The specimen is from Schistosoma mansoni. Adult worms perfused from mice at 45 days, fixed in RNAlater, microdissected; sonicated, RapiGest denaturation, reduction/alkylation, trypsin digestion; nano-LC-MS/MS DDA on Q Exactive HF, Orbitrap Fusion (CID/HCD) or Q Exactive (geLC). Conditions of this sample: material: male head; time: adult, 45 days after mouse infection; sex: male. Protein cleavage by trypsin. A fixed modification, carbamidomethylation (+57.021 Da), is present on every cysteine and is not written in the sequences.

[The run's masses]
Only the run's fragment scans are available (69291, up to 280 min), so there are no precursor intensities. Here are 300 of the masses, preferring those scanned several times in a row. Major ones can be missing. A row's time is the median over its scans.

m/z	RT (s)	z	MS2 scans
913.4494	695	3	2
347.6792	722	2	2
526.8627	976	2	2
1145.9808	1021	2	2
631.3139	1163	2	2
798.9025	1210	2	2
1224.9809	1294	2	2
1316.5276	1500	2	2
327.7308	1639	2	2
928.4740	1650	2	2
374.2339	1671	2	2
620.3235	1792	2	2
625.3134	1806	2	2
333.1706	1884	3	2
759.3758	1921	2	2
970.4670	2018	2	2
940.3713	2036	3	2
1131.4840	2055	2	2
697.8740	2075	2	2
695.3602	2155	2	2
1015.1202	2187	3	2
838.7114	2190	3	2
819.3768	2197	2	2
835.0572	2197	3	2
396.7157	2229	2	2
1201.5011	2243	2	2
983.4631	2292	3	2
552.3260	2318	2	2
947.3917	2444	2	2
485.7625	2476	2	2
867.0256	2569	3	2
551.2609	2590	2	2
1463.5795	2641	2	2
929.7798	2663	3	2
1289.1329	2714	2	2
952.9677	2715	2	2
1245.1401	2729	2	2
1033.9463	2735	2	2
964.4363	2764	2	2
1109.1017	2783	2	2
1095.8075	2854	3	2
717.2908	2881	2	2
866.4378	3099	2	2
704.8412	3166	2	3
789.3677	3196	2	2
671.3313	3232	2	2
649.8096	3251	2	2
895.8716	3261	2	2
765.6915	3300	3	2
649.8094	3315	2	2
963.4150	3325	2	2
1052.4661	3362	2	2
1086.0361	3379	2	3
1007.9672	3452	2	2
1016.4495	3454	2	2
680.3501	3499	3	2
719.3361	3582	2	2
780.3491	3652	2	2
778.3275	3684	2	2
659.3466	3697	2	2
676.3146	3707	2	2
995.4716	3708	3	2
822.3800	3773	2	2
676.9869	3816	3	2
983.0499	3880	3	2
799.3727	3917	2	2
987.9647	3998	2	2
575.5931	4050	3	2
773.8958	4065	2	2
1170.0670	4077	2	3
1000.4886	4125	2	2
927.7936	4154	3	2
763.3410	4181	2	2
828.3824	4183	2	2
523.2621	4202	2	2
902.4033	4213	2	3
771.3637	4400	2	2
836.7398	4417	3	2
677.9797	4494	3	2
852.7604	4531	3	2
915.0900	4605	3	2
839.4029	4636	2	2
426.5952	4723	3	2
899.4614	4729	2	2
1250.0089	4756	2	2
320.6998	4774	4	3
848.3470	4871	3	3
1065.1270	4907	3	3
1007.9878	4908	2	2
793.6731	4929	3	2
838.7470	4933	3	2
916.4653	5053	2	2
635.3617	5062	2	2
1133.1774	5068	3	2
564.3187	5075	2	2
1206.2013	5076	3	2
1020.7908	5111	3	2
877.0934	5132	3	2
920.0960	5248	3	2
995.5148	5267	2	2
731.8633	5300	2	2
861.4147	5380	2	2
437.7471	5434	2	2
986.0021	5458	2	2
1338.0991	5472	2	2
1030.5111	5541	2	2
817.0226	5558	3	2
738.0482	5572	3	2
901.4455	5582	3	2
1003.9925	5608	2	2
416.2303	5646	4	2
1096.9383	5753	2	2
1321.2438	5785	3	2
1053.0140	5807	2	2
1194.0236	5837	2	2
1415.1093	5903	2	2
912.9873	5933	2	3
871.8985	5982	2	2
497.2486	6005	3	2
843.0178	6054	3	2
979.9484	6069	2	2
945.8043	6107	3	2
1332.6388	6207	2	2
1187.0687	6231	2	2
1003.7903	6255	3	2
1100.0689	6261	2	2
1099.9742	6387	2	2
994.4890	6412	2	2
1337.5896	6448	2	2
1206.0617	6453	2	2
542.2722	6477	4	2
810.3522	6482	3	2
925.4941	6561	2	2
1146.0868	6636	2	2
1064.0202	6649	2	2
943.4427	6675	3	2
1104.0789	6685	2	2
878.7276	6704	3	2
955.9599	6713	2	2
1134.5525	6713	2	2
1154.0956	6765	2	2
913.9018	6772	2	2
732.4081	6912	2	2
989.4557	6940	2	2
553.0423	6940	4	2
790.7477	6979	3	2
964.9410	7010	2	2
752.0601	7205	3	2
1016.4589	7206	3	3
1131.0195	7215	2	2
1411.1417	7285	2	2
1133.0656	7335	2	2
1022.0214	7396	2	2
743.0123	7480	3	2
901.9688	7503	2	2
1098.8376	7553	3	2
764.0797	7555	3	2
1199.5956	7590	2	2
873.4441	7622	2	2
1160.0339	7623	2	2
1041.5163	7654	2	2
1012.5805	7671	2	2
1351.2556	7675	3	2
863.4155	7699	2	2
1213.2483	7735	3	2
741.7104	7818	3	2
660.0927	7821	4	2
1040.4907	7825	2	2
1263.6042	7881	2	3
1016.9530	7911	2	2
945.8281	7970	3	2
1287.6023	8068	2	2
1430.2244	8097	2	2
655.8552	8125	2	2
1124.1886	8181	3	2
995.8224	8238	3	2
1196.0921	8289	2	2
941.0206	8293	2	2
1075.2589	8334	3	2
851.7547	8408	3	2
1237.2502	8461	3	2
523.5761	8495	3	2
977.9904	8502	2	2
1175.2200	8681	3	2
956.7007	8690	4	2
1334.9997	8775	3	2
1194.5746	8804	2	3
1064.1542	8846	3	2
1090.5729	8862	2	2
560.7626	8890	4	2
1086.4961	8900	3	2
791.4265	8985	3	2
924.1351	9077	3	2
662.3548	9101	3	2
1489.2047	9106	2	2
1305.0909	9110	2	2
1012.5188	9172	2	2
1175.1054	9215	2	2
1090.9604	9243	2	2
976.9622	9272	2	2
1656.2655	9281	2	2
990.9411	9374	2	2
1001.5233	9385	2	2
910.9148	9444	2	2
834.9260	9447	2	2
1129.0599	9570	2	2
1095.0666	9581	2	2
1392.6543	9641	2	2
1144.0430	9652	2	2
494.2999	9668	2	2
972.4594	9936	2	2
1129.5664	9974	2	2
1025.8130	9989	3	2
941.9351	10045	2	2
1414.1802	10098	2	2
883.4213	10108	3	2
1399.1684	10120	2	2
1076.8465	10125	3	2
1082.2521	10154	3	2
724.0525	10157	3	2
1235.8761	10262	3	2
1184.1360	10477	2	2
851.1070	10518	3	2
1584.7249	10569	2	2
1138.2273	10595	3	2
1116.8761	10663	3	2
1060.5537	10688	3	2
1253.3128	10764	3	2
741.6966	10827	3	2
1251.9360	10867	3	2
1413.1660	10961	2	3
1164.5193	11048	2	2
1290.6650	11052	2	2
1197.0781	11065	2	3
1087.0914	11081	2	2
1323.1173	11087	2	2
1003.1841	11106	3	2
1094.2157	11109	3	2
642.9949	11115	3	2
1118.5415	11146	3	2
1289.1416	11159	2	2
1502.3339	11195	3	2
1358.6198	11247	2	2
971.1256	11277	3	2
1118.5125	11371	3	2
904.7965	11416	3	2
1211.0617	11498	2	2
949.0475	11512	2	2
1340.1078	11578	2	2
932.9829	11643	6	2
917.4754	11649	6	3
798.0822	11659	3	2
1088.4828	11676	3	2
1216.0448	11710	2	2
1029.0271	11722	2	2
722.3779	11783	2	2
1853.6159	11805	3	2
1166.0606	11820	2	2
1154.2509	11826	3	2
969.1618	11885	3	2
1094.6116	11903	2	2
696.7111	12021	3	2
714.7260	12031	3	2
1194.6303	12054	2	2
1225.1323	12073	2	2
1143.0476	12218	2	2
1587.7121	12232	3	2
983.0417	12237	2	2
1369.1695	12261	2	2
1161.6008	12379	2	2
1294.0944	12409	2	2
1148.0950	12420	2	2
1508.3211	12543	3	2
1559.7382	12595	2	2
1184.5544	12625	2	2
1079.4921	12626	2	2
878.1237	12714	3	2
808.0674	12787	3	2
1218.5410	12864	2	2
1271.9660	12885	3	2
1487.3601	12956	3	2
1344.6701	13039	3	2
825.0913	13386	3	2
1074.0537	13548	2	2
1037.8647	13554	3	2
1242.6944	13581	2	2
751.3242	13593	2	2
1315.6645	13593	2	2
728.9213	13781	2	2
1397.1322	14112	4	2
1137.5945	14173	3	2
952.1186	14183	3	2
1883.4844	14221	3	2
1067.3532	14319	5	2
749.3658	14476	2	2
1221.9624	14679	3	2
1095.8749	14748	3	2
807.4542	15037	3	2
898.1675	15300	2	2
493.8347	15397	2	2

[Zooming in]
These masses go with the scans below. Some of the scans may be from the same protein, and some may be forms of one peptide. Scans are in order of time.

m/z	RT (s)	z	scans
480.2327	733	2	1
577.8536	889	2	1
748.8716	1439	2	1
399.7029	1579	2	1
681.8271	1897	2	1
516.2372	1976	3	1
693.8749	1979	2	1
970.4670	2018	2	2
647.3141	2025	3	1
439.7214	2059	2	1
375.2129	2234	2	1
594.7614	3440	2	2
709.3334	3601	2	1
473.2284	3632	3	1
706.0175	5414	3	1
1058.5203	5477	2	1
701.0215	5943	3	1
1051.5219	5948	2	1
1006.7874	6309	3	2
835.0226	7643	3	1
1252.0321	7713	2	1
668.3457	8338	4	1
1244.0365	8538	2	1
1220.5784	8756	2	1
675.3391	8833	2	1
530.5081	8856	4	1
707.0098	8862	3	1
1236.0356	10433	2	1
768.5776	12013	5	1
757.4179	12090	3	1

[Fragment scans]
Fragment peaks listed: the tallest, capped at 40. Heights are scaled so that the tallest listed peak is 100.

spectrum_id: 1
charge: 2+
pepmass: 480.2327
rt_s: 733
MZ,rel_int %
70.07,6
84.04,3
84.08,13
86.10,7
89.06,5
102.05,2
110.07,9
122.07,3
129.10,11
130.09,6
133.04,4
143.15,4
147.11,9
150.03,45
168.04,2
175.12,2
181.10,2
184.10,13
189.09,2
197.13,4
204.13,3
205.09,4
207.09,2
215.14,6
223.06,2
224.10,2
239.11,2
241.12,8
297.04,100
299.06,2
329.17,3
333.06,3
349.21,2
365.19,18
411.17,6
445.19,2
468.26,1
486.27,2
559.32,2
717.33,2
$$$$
Ranking:
1. ELCAHTTK	0.90
From: DUF5736 domain-containing protein (A0A3Q0KQF3)
Marked peaks: y1 = 147.11 | y3 = 349.21 | y4 = 486.27 | y6 = 717.33 | y1-H2O = 129.10 | y1-NH3 = 130.09 | y4-H2O = 468.26 | a1 = 102.05 | a2 = 215.14 | immonium E-H2O = 84.04 | immonium K-NH3 = 84.08 | immonium L/I = 86.10 | immonium H = 110.07 | immonium C(cam) = 133.04

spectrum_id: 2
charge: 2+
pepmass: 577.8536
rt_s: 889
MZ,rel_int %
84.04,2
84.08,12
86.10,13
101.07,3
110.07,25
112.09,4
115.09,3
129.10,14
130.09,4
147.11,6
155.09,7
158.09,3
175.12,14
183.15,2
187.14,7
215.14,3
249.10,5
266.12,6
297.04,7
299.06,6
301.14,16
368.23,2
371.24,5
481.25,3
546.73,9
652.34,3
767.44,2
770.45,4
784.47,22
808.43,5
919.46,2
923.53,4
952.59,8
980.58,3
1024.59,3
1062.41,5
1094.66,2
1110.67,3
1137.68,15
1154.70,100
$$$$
Ranking:
1. ITRPSSKPIR	0.90
From: DUF5736 domain-containing protein (A0A3Q0KQF3)
Marked peaks: y1 = 175.12 | y7 = 784.47 | b2 = 215.14 | b3 = 371.24 | b7 = 770.45 | b9 = 980.58 | y1-NH3 = 158.09 | y3-NH3 = 368.23 | y7-NH3 = 767.44 | y8-NH3 = 923.53 | y9-NH3 = 1024.59 | a2 = 187.14 | a9 = 952.59 | precursor = 1154.70 | immonium K-NH3 = 84.08 | immonium L/I = 86.10 | immonium R-NH3 = 112.09

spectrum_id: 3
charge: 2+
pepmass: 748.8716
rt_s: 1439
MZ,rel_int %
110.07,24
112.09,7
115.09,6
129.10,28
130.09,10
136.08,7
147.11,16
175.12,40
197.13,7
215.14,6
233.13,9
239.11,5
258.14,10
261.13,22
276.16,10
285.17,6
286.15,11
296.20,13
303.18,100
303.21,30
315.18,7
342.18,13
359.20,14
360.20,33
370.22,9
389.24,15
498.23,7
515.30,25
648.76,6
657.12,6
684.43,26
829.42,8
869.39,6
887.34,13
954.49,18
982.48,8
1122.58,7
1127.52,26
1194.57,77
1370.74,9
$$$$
Ranking:
1. VNRPCQNIPDQR	0.90
From: Septin-7.2 (G4VAK1)
Marked peaks: y1 = 175.12 | y2 = 303.18 | y9 = 1127.52 | b3 = 370.22 | b10 = 1194.57 | y2-H2O = 285.17 | y2-NH3 = 286.15 | y4-NH3 = 498.23 | immonium R-NH3 = 112.09

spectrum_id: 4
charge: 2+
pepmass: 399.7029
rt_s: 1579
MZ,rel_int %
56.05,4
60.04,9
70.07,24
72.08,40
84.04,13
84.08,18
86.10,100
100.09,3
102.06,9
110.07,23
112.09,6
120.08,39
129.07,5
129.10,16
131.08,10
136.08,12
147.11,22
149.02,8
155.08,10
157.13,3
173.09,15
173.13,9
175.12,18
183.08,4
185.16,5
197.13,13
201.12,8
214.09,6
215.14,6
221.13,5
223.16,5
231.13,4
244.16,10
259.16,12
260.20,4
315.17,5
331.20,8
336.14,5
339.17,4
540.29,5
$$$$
Ranking:
1. [Gln->pyro-Glu]-QINESPK	0.40
From: Putative cc2d1b protein (G4VPR4), if the peptide is right
Marked peaks: y1 = 147.11 | y2 = 244.16 | y3 = 331.20 | b3 = 339.17 | y1-H2O = 129.10 | a1 = 84.04 | a2 = 197.13 | immonium S = 60.04 | immonium P = 70.07 | immonium K-NH3 = 84.08 | immonium L/I = 86.10 | immonium E = 102.06

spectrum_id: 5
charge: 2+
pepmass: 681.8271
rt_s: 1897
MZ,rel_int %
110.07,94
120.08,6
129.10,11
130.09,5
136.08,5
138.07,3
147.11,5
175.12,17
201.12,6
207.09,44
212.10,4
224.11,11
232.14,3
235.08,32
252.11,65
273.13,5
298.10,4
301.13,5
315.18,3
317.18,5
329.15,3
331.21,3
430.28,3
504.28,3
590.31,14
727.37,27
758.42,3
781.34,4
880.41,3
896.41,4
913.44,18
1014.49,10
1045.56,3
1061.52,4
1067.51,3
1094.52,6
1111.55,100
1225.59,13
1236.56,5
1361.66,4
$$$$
Ranking:
1. HNPTWHCVVGR	0.99
From: Dynein light chain (A0A5K4F7F9)
Marked peaks: y1 = 175.12 | y2 = 232.14 | y3 = 331.21 | y4 = 430.28 | y5 = 590.31 | y6 = 727.37 | y7 = 913.44 | y8 = 1014.49 | y9 = 1111.55 | y10 = 1225.59 | b2 = 252.11 | y7-NH3 = 896.41 | y9-NH3 = 1094.52 | b2-NH3 = 235.08 | a2 = 224.11 | internal NP = 212.10 | internal HC = 298.10 | internal PTWHCV = 781.34 | immonium H = 110.07

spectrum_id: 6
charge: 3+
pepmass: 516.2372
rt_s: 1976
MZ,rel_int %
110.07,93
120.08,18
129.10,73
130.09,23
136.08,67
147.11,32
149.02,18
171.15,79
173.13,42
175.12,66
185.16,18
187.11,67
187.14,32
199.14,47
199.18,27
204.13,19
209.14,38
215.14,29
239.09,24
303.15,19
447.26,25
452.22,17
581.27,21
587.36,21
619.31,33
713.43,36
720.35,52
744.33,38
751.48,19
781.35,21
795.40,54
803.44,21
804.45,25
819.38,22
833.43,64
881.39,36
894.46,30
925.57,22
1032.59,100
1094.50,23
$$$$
Ranking:
1. DVTHNVHYENYR	0.99
From: Septin-7.2 (G4VAK1)
Marked peaks: y1 = 175.12 | y3 = 452.22 | y4 = 581.27 | y5 = 744.33 | y6 = 881.39 | y8 = 1094.50 | a2 = 187.11 | immonium H = 110.07 | immonium Y = 136.08
Likely interfering peptide: VVLTGDSGVGK/2 at m/z 516.29, with y1 = 147.11 | b2 = 199.14 | y2 = 204.13 | y5 = 447.26 | y7 = 619.31 | y8 = 720.35 | y9 = 833.43

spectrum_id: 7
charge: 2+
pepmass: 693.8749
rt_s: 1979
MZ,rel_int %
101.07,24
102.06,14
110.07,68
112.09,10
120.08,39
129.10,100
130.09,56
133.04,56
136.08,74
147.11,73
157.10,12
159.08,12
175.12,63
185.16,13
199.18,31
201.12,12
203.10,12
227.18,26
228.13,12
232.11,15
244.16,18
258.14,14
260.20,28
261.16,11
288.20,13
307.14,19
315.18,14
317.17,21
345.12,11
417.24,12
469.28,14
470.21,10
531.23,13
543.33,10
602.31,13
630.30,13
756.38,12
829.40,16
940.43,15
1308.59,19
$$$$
Ranking:
1. TTCVQSHTVILK	0.90
From: Septin-7.2 (G4VAK1)
Marked peaks: y1 = 147.11 | y2 = 260.20 | b2 = 203.10 | y1-H2O = 129.10 | y1-NH3 = 130.09 | b3-H2O = 345.12 | immonium Q = 101.07 | immonium H = 110.07 | immonium C(cam) = 133.04

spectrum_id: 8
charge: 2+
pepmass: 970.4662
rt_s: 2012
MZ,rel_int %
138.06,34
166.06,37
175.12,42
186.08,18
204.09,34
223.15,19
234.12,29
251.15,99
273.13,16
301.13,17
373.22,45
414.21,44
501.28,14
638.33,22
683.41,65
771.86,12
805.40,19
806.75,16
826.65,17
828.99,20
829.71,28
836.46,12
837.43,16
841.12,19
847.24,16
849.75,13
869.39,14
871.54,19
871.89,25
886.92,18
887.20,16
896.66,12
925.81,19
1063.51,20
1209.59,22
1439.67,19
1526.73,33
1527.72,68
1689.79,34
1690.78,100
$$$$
Ranking:
1. IHYSTENTENIHQPTR	0.90
From: DUF5736 domain-containing protein (A0A3Q0KQF3)
Marked peaks: y1 = 175.12 | y3 = 373.22 | y4 = 501.28 | y5 = 638.33 | y10 = 1209.59 | y13 = 1526.73 | y14 = 1689.79 | b2 = 251.15 | b3 = 414.21 | b12 = 1439.67 | a2 = 223.15

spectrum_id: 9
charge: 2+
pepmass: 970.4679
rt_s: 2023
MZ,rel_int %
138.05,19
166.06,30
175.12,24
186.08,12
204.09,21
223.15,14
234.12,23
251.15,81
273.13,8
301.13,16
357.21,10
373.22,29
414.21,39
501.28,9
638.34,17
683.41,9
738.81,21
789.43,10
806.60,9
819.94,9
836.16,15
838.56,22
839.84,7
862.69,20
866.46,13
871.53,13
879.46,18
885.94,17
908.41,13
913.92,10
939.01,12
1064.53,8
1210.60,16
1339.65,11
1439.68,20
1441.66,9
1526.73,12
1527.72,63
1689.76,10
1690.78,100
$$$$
The same precursor as scan 8 and at about the same time. Shared peaks include scan 8's b2, b3, y1, y3, y4, y5, y13 and y14.
Ranking:
1. IHYSTENTENIHQPTR	0.90
From: DUF5736 domain-containing protein (A0A3Q0KQF3)
Marked peaks: y1 = 175.12 | y3 = 373.22 | y4 = 501.28 | y5 = 638.34 | y13 = 1526.73 | y14 = 1689.76 | y15++ = 913.92 | b2 = 251.15 | b3 = 414.21 | a2 = 223.15

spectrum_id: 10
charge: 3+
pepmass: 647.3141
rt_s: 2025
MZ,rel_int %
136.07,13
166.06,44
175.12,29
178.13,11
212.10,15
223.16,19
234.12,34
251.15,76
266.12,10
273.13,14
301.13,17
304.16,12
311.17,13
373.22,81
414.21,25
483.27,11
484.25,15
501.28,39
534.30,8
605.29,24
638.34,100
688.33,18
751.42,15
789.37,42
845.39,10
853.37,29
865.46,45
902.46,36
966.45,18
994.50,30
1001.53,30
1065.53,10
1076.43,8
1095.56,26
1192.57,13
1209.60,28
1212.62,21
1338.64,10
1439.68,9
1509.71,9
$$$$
Same neutral mass as scan 9, in a different charge state and at about the same time. The peaks in common include scan 9's b2, b3, y1, y3, y4 and y5.
Ranking:
1. IHYSTENTENIHQPTR	0.99
From: DUF5736 domain-containing protein (A0A3Q0KQF3)
Marked peaks: y1 = 175.12 | y3 = 373.22 | y4 = 501.28 | y5 = 638.34 | y6 = 751.42 | y7 = 865.46 | y8 = 994.50 | y9 = 1095.56 | y10 = 1209.60 | y11 = 1338.64 | b2 = 251.15 | b3 = 414.21 | b7 = 845.39 | y4-H2O = 483.27 | y4-NH3 = 484.25 | y10-NH3 = 1192.57 | y13-NH3 = 1509.71 | a2 = 223.16 | internal HQ = 266.12 | internal HY-CO = 273.13 | internal HY = 301.13

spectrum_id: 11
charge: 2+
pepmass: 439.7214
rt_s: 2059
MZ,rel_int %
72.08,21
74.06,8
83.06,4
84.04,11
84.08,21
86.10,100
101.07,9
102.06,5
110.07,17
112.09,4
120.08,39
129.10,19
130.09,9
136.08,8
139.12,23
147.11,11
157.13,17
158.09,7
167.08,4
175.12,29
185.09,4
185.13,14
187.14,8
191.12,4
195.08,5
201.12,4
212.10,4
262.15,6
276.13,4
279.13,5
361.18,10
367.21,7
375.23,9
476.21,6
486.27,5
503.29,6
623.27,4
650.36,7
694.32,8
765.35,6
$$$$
Ranking:
1. IAAFDADR	0.99
From: DUF5736 domain-containing protein (A0A3Q0KQF3)
Marked peaks: y1 = 175.12 | y3 = 361.18 | y4 = 476.21 | y5 = 623.27 | y6 = 694.32 | y7 = 765.35 | b2 = 185.13 | y1-NH3 = 158.09 | a2 = 157.13 | immonium L/I = 86.10 | immonium R-NH3 = 112.09 | immonium F = 120.08

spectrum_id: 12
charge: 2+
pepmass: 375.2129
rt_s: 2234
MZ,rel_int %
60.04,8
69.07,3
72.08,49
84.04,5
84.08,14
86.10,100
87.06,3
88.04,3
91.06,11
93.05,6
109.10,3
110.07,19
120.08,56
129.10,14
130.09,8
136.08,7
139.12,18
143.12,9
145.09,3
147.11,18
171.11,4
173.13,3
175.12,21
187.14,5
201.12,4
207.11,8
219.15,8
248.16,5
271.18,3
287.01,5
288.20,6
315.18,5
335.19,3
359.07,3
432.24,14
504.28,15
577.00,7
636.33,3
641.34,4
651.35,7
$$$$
Ranking:
1. LGFPSTK	0.99
From: DUF5736 domain-containing protein (A0A3Q0KQF3)
Marked peaks: y1 = 147.11 | y2 = 248.16 | y3 = 335.19 | y4 = 432.24 | y6 = 636.33 | b2 = 171.11 | y1-H2O = 129.10 | y1-NH3 = 130.09 | a2 = 143.12 | immonium S = 60.04 | immonium K-NH3 = 84.08 | immonium L/I = 86.10 | immonium F = 120.08

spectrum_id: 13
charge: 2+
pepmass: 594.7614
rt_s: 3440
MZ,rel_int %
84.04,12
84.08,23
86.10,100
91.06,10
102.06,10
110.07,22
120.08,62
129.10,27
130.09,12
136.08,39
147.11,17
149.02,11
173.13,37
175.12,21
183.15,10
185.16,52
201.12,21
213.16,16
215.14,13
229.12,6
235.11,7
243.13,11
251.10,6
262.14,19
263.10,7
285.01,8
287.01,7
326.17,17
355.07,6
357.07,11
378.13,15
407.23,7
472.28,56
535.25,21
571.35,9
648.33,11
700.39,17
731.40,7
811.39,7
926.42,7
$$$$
Ranking:
1. FDDYISGESR	0.99
From: Septin-7.2 (G4VAK1)
Marked peaks: y1 = 175.12 | y5 = 535.25 | y6 = 648.33 | y7 = 811.39 | y8 = 926.42 | b2 = 263.10 | b3 = 378.13 | a2 = 235.11 | immonium E-H2O = 84.04 | immonium L/I = 86.10 | immonium E = 102.06 | immonium F = 120.08 | immonium Y = 136.08

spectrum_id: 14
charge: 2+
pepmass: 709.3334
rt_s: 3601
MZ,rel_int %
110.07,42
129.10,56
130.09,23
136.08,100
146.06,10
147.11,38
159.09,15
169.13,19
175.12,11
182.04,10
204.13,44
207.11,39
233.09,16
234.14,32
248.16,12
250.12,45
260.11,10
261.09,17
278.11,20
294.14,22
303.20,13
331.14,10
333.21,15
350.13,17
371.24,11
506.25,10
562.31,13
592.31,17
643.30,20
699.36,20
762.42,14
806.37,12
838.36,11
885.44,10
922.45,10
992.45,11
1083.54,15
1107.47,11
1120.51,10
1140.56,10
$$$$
Ranking:
1. NYGPTWHCVVGK	0.90
From: a variant or close relative of Dynein light chain (A0A5K4F7F9)
Marked peaks: y1 = 147.11 | y2 = 204.13 | y3 = 303.20 | y6 = 699.36 | y7 = 885.44 | y9 = 1083.54 | y10 = 1140.56 | b2 = 278.11 | y1-H2O = 129.10 | y1-NH3 = 130.09 | b2-H2O = 260.11 | b2-NH3 = 261.09 | b7-H2O = 838.36 | a2 = 250.12 | immonium H = 110.07 | immonium Y = 136.08 | immonium W = 159.09

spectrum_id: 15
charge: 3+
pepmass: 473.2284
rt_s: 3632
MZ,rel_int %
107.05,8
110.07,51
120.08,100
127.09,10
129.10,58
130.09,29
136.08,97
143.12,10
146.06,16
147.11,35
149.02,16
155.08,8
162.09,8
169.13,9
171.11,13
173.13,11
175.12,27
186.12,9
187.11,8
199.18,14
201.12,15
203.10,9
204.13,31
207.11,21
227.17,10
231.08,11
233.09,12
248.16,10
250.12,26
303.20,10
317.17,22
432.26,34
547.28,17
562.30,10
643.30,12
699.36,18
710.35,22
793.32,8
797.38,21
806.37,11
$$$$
The same neutral mass as scan 14, in a different charge state. Shared peaks include that scan's y1, y2, y3 and y6.
Ranking:
1. NYGPTWHCVVGK	0.90
From: a variant or close relative of Dynein light chain (A0A5K4F7F9)
Marked peaks: y1 = 147.11 | y2 = 204.13 | y3 = 303.20 | y5 = 562.30 | y6 = 699.36 | y1-H2O = 129.10 | y1-NH3 = 130.09 | y2-H2O = 186.12 | y2-NH3 = 187.11 | a2 = 250.12 | immonium H = 110.07 | immonium Y = 136.08
Likely interfering peptide: FSYDGLSR/2 at m/z 472.73, with y1 = 175.12 | y4 = 432.26 | y5 = 547.28 | y6 = 710.35 | y7 = 797.38

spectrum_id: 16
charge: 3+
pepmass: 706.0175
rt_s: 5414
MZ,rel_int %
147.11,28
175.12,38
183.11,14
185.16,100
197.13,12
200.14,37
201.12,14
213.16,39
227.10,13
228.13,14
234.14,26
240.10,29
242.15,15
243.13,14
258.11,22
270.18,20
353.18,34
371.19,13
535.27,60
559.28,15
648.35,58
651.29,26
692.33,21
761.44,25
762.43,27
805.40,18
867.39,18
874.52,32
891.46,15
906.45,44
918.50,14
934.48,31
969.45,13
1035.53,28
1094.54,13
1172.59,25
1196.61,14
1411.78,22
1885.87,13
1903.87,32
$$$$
Ranking:
1. LVGIDETTDHTGLLSSNESK	0.90
From: DUF5736 domain-containing protein (A0A3Q0KQF3)
Marked peaks: y1 = 147.11 | y2 = 234.14 | y6 = 651.29 | y9 = 934.48 | y10 = 1035.53 | y11 = 1172.59 | y16++ = 867.39 | y18 = 1903.87 | b2 = 213.16 | b3 = 270.18 | y18-H2O = 1885.87 | a2 = 185.16

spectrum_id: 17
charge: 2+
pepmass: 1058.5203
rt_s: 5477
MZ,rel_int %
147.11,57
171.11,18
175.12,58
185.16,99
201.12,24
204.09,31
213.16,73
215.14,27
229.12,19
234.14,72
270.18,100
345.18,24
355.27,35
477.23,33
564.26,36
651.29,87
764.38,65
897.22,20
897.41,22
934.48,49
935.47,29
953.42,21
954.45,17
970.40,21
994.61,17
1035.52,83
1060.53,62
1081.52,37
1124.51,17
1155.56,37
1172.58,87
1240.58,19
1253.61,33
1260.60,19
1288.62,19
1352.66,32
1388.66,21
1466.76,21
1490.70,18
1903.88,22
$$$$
Same neutral mass as scan 16, at another charge. The peaks in common include scan 16's b3, y1, y2, y6, y9, y10, y11 and y18.
Ranking:
1. LVGIDETTDHTGLLSSNESK	0.99
From: DUF5736 domain-containing protein (A0A3Q0KQF3)
Marked peaks: y1 = 147.11 | y2 = 234.14 | y4 = 477.23 | y5 = 564.26 | y6 = 651.29 | y7 = 764.38 | y9 = 934.48 | y10 = 1035.52 | y11 = 1172.58 | y13 = 1388.66 | y18 = 1903.88 | b2 = 213.16 | b3 = 270.18 | b10 = 1081.52 | b13 = 1352.66 | y3-H2O = 345.18 | y11-NH3 = 1155.56 | a2 = 185.16 | internal GI = 171.11 | internal LS = 201.12 | internal ID = 229.12

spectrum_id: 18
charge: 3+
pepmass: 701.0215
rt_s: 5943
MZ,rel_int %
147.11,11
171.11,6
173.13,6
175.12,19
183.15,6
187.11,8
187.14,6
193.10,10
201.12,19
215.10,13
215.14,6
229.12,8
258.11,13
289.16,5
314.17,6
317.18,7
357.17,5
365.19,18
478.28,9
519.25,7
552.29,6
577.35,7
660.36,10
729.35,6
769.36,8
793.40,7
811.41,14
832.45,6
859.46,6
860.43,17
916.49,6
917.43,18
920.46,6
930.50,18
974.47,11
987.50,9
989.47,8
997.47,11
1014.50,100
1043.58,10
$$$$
Ranking:
1. LNHIVSM[Oxidation]YIPGNNLTENR	0.99
From: DUF5736 domain-containing protein (A0A3Q0KQF3)
Marked peaks: y1 = 175.12 | y2 = 289.16 | y4 = 519.25 | y7 = 860.43 | y8 = 917.43 | y9 = 1014.50 | b3 = 365.19 | b4 = 478.28 | b5 = 577.35 | b7 = 811.41 | b8 = 974.47 | y6-NH3 = 729.35 | y9-NH3 = 997.47 | b7-H2O = 793.40 | internal VS = 187.11 | internal LT-CO = 187.14 | internal LT = 215.14

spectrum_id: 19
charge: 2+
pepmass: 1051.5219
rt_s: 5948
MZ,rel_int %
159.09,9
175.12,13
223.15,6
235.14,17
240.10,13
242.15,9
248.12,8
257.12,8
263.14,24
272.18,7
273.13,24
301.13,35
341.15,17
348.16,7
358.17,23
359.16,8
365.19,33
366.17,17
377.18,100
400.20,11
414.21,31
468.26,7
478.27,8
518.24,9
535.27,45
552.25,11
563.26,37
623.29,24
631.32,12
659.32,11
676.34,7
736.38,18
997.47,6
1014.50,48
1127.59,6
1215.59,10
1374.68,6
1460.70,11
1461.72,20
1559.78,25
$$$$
Ranking:
1. LNHIVSM[Oxidation]YIPGNNLTENR at M+1	0.80
2. LN[Deamidated]HIVSM[Oxidation]YIPGNNLTENR	0.10
Deamidation and a 13C precursor both add about 1 Da.
From: DUF5736 domain-containing protein (A0A3Q0KQF3)
Marked peaks for the leading candidate: y1 = 175.12 | y9 = 1014.50 | y10 = 1127.59 | b3 = 365.19 | b4 = 478.27 | y3-H2O = 400.20 | y9-NH3 = 997.47 | y13-CH4SO = 1460.70 | y14-CH4SO = 1559.78 | b3-NH3 = 348.16 | y13-CH4SO 13C = 1461.72

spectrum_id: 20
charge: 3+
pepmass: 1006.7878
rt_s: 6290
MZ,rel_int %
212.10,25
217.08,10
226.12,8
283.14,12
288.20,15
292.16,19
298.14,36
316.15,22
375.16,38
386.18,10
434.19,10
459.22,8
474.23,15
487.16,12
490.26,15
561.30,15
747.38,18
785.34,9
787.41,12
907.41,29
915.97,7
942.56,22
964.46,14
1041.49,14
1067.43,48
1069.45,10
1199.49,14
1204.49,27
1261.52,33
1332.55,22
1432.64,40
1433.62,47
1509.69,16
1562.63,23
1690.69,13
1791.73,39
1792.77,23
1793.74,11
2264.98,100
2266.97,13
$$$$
Ranking:
1. ESVFYKPNYVTQETAGHCCWASVER	0.99
From: DUF5736 domain-containing protein (A0A3Q0KQF3)
Marked peaks: y4 = 490.26 | y5 = 561.30 | y6 = 747.38 | y7 = 907.41 | y8 = 1067.43 | y9 = 1204.49 | y10 = 1261.52 | y11 = 1332.55 | y12 = 1433.62 | y13 = 1562.63 | y14 = 1690.69 | y15 = 1791.73 | y19 = 2264.98 | b2 = 217.08 | b3 = 316.15 | b3-H2O = 298.14 | b8-H2O++ = 474.23 | internal PN = 212.10 | internal YK = 292.16 | internal PNY = 375.16

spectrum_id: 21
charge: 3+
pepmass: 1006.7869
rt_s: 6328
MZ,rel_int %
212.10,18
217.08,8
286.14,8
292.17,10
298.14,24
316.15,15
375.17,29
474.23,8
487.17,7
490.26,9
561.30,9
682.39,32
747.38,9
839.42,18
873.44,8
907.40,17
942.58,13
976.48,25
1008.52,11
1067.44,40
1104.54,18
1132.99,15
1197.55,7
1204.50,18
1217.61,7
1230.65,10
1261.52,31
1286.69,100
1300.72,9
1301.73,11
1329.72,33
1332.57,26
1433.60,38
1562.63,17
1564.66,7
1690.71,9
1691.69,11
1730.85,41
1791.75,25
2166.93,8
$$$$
Same precursor as scan 20. Shared peaks include scan 20's y8, y9, y10, y11, y12, y13, y14 and y15.
Ranking:
1. ESVFYKPNYVTQETAGHCCWASVER	0.99
From: DUF5736 domain-containing protein (A0A3Q0KQF3)
Marked peaks: y4 = 490.26 | y5 = 561.30 | y6 = 747.38 | y7 = 907.40 | y8 = 1067.44 | y9 = 1204.50 | y10 = 1261.52 | y11 = 1332.57 | y12 = 1433.60 | y13 = 1562.63 | y14 = 1690.71 | y15 = 1791.75 | y19++ = 1132.99 | b2 = 217.08 | b3 = 316.15 | b17++ = 976.48 | b3-H2O = 298.14 | b8-H2O++ = 474.23 | internal PN = 212.10 | internal YK = 292.17 | internal PNY = 375.17

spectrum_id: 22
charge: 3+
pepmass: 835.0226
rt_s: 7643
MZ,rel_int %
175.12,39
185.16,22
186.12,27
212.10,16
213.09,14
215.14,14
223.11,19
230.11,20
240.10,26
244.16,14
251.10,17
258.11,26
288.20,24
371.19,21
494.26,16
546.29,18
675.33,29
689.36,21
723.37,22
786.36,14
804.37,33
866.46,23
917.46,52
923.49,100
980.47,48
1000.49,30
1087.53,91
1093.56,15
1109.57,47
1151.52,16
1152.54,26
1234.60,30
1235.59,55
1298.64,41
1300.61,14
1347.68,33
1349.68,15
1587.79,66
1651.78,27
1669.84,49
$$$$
Ranking:
1. NVDM[Oxidation]SEEM[Oxidation]QQDAIDAATQAFEK	0.60
From: Dynein light chain (A0A5K4F7F9), if the peptide is right
Marked peaks: y4 = 494.26 | y6 = 723.37 | y9 = 980.47 | y10 = 1093.56 | a2 = 186.12

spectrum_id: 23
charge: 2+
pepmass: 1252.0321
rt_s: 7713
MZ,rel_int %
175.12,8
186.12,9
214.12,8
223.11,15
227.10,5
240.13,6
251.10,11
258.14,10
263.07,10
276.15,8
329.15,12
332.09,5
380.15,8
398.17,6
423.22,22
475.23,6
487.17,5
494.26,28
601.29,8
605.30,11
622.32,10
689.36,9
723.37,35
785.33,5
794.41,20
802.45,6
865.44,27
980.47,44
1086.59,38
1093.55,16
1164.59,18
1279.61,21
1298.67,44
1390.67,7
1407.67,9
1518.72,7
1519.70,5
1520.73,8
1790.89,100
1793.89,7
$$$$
Ranking:
1. NVDM[Oxidation]SEEM[Oxidation]QQDAIDAATQAFEK	0.99
From: Dynein light chain (A0A5K4F7F9)
Marked peaks: y2 = 276.15 | y3 = 423.22 | y4 = 494.26 | y5 = 622.32 | y6 = 723.37 | y7 = 794.41 | y8 = 865.44 | y9 = 980.47 | y10 = 1093.55 | y11 = 1164.59 | y12 = 1279.61 | y13 = 1407.67 | b2 = 214.12 | b3 = 329.15 | y2-H2O = 258.14 | y5-NH3 = 605.30 | a2 = 186.12 | internal DM[Oxidation] = 263.07

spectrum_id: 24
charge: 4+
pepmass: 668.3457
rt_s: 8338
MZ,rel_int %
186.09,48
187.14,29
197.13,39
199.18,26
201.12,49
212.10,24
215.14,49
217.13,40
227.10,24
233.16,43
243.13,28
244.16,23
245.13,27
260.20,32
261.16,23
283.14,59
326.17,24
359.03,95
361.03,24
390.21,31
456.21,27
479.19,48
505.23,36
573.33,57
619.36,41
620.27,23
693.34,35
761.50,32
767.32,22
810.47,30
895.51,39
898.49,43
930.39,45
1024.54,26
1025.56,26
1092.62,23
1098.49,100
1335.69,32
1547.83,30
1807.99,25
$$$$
Ranking:
1. EQFDETILFLHSSPKPEVPSELK	0.60
From: Uridine 5'-monophosphate synthase (A0A3Q0KFS1), if the peptide is right
Marked peaks: y2 = 260.20 | y5 = 573.33 | y8 = 898.49 | y14 = 1547.83 | y16 = 1807.99 | precursor++ = 1335.69

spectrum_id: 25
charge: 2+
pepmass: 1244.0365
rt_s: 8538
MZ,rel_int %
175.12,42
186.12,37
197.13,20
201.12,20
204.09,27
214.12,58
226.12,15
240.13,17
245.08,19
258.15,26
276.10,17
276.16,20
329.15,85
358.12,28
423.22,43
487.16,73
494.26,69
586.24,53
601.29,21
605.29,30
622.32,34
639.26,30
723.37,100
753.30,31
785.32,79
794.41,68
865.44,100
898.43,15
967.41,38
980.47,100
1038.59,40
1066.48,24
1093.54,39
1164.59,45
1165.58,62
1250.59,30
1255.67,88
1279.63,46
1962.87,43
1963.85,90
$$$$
Compared with scan 23, the neutral mass is about 15.99 Da lighter. Recurring here: scan 23's y5, y6, y7, y8, y9, y10, y11 and y12.
Ranking:
1. NVDMSEEM[Oxidation]QQDAIDAATQAFEK	0.80
2. NVDM[Oxidation]SEEMQQDAIDAATQAFEK	0.15
These differ only in where the modification sits.
From: Dynein light chain (A0A5K4F7F9)
Marked peaks for the leading candidate: y2 = 276.16 | y3 = 423.22 | y4 = 494.26 | y5 = 622.32 | y6 = 723.37 | y7 = 794.41 | y8 = 865.44 | y9 = 980.47 | y10 = 1093.54 | y11 = 1164.59 | y12 = 1279.63 | b2 = 214.12 | b3 = 329.15 | y2-H2O = 258.15 | y5-NH3 = 605.29 | a2 = 186.12 | internal M[Oxidation]Q = 276.10

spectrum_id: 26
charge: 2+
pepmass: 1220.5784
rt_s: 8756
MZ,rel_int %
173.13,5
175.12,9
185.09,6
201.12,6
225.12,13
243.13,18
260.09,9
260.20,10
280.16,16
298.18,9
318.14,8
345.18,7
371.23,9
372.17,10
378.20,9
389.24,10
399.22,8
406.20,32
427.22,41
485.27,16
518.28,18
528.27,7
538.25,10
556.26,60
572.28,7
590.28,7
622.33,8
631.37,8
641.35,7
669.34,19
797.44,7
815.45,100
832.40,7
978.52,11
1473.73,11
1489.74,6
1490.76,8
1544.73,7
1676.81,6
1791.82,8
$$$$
Ranking:
1. STFVNSLFLSEVYN[Deamidated]TDHPGPSK	0.40
2. PSLEYCSFIFSNM[Oxidation]NTTDKIR at M+1	0.20
Different peptides fit this precursor.
From: Septin-7.2 (G4VAK1), if the peptide is right
Marked peaks for the leading candidate: y5 = 485.27 | y6 = 622.33 | y14 = 1544.73 | b3-H2O = 318.14

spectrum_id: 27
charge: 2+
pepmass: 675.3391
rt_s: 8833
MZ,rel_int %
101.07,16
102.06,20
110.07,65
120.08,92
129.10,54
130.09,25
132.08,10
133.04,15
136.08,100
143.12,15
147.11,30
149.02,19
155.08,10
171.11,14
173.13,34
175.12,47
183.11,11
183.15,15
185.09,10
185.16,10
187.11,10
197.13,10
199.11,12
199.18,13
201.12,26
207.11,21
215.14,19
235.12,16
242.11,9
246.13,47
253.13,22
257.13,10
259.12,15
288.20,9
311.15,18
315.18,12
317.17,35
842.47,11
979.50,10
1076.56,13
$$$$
Ranking:
1. CLPGPGLFDAFR	0.50
From: Uridine 5'-monophosphate synthase (A0A3Q0KFS1), if the peptide is right
Marked peaks: y1 = 175.12 | y9 = 979.50 | y10 = 1076.56 | a1 = 133.04 | a2 = 246.13 | immonium F = 120.08

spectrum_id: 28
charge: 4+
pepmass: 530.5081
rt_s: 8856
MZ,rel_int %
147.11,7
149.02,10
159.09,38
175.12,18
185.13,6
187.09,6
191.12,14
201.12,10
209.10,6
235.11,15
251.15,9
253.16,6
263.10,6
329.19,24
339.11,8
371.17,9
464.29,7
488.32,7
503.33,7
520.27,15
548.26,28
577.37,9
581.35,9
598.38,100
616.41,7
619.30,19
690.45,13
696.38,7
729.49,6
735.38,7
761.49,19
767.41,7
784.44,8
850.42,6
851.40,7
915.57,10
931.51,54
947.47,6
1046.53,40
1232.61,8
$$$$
Ranking:
1. EWLHAYSWDFADLRPGR	0.90
From: DUF5736 domain-containing protein (A0A3Q0KQF3)
Marked peaks: y1 = 175.12 | y3 = 329.19 | y5 = 598.38 | y7 = 784.44 | y8 = 931.51 | y9 = 1046.53 | y10 = 1232.61 | y5-NH3 = 581.35 | y6-NH3 = 696.38 | y7-NH3 = 767.41 | b4-H2O = 548.26 | b5-H2O = 619.30 | internal HA = 209.10 | internal AY = 235.11 | internal LH = 251.15 | internal DF = 263.10 | immonium W = 159.09

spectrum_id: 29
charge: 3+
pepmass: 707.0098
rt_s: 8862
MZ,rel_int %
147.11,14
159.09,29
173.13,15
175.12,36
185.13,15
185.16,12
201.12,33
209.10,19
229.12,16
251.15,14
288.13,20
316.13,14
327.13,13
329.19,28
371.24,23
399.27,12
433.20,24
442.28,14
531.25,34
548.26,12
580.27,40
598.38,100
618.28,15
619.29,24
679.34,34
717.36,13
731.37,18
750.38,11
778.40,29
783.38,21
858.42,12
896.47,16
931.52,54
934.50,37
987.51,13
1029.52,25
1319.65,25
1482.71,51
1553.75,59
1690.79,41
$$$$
The same neutral mass as scan 28, in a different charge state and at about the same time. Shared peaks include that scan's y1, y3 and y5.
Ranking:
1. EWLHAYSWDFADLRPGR	0.99
From: DUF5736 domain-containing protein (A0A3Q0KQF3)
Marked peaks: y1 = 175.12 | y3 = 329.19 | y5 = 598.38 | y11 = 1319.65 | y12 = 1482.71 | y13 = 1553.75 | y14 = 1690.79 | b2 = 316.13 | b4-H2O = 548.26 | a2 = 288.13 | internal DL-CO = 201.12 | internal HA = 209.10 | internal DL = 229.12 | internal LH = 251.15 | immonium W = 159.09

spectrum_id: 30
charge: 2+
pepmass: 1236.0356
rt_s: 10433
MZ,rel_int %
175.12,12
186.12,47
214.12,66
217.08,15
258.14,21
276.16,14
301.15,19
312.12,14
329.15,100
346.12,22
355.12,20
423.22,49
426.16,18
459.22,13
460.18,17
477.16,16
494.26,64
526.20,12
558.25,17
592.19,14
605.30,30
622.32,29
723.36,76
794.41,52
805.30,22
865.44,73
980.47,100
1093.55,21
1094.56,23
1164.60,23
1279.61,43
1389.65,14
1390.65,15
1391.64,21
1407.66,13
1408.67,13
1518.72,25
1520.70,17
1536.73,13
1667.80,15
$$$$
Relative to scan 23, the neutral mass is about 31.99 Da lighter. Recurring here: that scan's y6, y7, y8, y9, y10, y11, y12 and y13.
Ranking:
1. NVDMSEEMQQDAIDAATQAFEK	0.99
From: Dynein light chain (A0A5K4F7F9)
Marked peaks: y2 = 276.16 | y3 = 423.22 | y4 = 494.26 | y5 = 622.32 | y6 = 723.36 | y7 = 794.41 | y8 = 865.44 | y9 = 980.47 | y10 = 1093.55 | y11 = 1164.60 | y12 = 1279.61 | y13 = 1407.66 | b2 = 214.12 | b3 = 329.15 | b4 = 460.18 | b7 = 805.30 | y2-H2O = 258.14 | y5-NH3 = 605.30 | y13-H2O = 1389.65 | y13-NH3 = 1390.65 | y14-NH3 = 1518.72 | b3-NH3 = 312.12 | a2 = 186.12 | a3 = 301.15 | internal SE = 217.08 | internal SEE = 346.12 | internal MSEE = 477.16 | y13 13C = 1408.67

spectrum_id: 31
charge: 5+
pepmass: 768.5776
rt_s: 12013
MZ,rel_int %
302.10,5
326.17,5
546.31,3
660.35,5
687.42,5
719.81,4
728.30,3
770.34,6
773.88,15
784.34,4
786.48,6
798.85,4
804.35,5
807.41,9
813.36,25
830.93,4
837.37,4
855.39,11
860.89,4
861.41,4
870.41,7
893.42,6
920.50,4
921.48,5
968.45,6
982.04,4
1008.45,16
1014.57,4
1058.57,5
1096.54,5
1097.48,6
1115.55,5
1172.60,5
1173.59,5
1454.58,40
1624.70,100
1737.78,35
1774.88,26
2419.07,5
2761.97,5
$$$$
Ranking:
1. ADDYTLHSGHQNDLGLITIDLSSSLDHLFNWNVK	0.90
From: Signal peptidase complex subunit 3 (A0A3Q0KTD9)
Marked peaks: y4 = 546.31 | y5 = 660.35 | y6 = 807.41 | y7 = 920.50 | y9 = 1172.60 | y13++ = 773.88 | y15 = 1774.88 | b3 = 302.10 | b10 = 1097.48 | b13 = 1454.58 | b14++ = 784.34 | b15 = 1624.70 | b16 = 1737.78 | b15-NH3++ = 804.35 | b16-NH3++ = 860.89

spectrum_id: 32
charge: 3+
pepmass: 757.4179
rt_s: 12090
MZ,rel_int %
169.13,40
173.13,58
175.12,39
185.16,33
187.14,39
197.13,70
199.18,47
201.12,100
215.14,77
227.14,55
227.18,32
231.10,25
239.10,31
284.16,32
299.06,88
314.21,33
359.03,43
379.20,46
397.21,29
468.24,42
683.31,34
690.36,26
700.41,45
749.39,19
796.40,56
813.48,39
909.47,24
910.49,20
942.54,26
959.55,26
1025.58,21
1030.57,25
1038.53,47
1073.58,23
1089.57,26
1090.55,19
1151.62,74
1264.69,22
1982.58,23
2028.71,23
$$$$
Ranking:
1. ITSLFTLTELLEILHQENR	0.90
From: Uridine 5'-monophosphate synthase (A0A3Q0KFS1)
Marked peaks: y1 = 175.12 | y5 = 683.31 | y6 = 796.40 | y7 = 909.47 | y8 = 1038.53 | y9 = 1151.62 | y10 = 1264.69 | b2 = 215.14 | b2-H2O = 197.13 | b3-H2O = 284.16 | a2 = 187.14

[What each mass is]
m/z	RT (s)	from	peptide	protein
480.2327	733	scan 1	ELCAHTTK	DUF5736 domain-containing protein (A0A3Q0KQF3)
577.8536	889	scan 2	ITRPSSKPIR	DUF5736 domain-containing protein (A0A3Q0KQF3)
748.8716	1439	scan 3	VNRPCQNIPDQR	Septin-7.2 (G4VAK1)
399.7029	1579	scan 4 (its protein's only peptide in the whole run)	[Gln->pyro-Glu]-QINESPK (only a guess)	Putative cc2d1b protein (G4VPR4), if the peptide is right (rests on one peptide)
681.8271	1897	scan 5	HNPTWHCVVGR	Dynein light chain (A0A5K4F7F9)
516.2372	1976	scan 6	DVTHNVHYENYR	Septin-7.2 (G4VAK1)
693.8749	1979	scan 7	TTCVQSHTVILK	Septin-7.2 (G4VAK1)
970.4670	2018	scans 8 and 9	IHYSTENTENIHQPTR	DUF5736 domain-containing protein (A0A3Q0KQF3)
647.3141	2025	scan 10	IHYSTENTENIHQPTR	DUF5736 domain-containing protein (A0A3Q0KQF3)
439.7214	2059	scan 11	IAAFDADR	DUF5736 domain-containing protein (A0A3Q0KQF3)
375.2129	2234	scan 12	LGFPSTK	DUF5736 domain-containing protein (A0A3Q0KQF3)
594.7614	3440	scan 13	FDDYISGESR	Septin-7.2 (G4VAK1)
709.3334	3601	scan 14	NYGPTWHCVVGK	a variant or close relative of Dynein light chain (A0A5K4F7F9)
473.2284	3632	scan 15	NYGPTWHCVVGK	a variant or close relative of Dynein light chain (A0A5K4F7F9)
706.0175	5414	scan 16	LVGIDETTDHTGLLSSNESK	DUF5736 domain-containing protein (A0A3Q0KQF3)
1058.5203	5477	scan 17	LVGIDETTDHTGLLSSNESK	DUF5736 domain-containing protein (A0A3Q0KQF3)
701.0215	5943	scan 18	LNHIVSM[Oxidation]YIPGNNLTENR	DUF5736 domain-containing protein (A0A3Q0KQF3)
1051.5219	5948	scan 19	LNHIVSM[Oxidation]YIPGNNLTENR at M+1 (uncertain)	DUF5736 domain-containing protein (A0A3Q0KQF3)
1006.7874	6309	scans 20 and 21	ESVFYKPNYVTQETAGHCCWASVER	DUF5736 domain-containing protein (A0A3Q0KQF3)
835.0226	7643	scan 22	NVDM[Oxidation]SEEM[Oxidation]QQDAIDAATQAFEK (uncertain)	Dynein light chain (A0A5K4F7F9), if the peptide is right
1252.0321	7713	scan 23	NVDM[Oxidation]SEEM[Oxidation]QQDAIDAATQAFEK	Dynein light chain (A0A5K4F7F9)
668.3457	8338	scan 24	EQFDETILFLHSSPKPEVPSELK (uncertain)	Uridine 5'-monophosphate synthase (A0A3Q0KFS1), if the peptide is right
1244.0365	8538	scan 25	NVDMSEEM[Oxidation]QQDAIDAATQAFEK (site uncertain)	Dynein light chain (A0A5K4F7F9)
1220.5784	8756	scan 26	STFVNSLFLSEVYN[Deamidated]TDHPGPSK (only a guess)	Septin-7.2 (G4VAK1), if the peptide is right
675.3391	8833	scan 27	CLPGPGLFDAFR (uncertain)	Uridine 5'-monophosphate synthase (A0A3Q0KFS1), if the peptide is right
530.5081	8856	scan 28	EWLHAYSWDFADLRPGR	DUF5736 domain-containing protein (A0A3Q0KQF3)
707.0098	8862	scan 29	EWLHAYSWDFADLRPGR	DUF5736 domain-containing protein (A0A3Q0KQF3)
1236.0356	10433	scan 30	NVDMSEEMQQDAIDAATQAFEK	Dynein light chain (A0A5K4F7F9)
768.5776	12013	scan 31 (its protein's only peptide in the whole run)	ADDYTLHSGHQNDLGLITIDLSSSLDHLFNWNVK	Signal peptidase complex subunit 3 (A0A3Q0KTD9) (rests on one peptide)
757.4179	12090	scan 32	ITSLFTLTELLEILHQENR	Uridine 5'-monophosphate synthase (A0A3Q0KFS1)

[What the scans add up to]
- Scans 1, 2, 8, 9, 10, 11, 12, 16, 17, 18, 19, 20, 21, 28 and 29: 9 peptides of DUF5736 domain-containing protein (A0A3Q0KQF3). These scans cover residues 48-92, 191-198, 296-336, 356-380 and 408-417 of its 486 residues.
- Scans 3, 6, 7 and 13: 4 peptides of Septin-7.2 (G4VAK1). These scans cover residues 127-138, 175-196 and 345-356 of its 498 residues. Scan 26 may belong here too.
- Scans 5, 14, 15, 23, 25 and 30: 3 peptides of Dynein light chain (A0A5K4F7F9) or of its close relatives. Scan 22 may belong here too.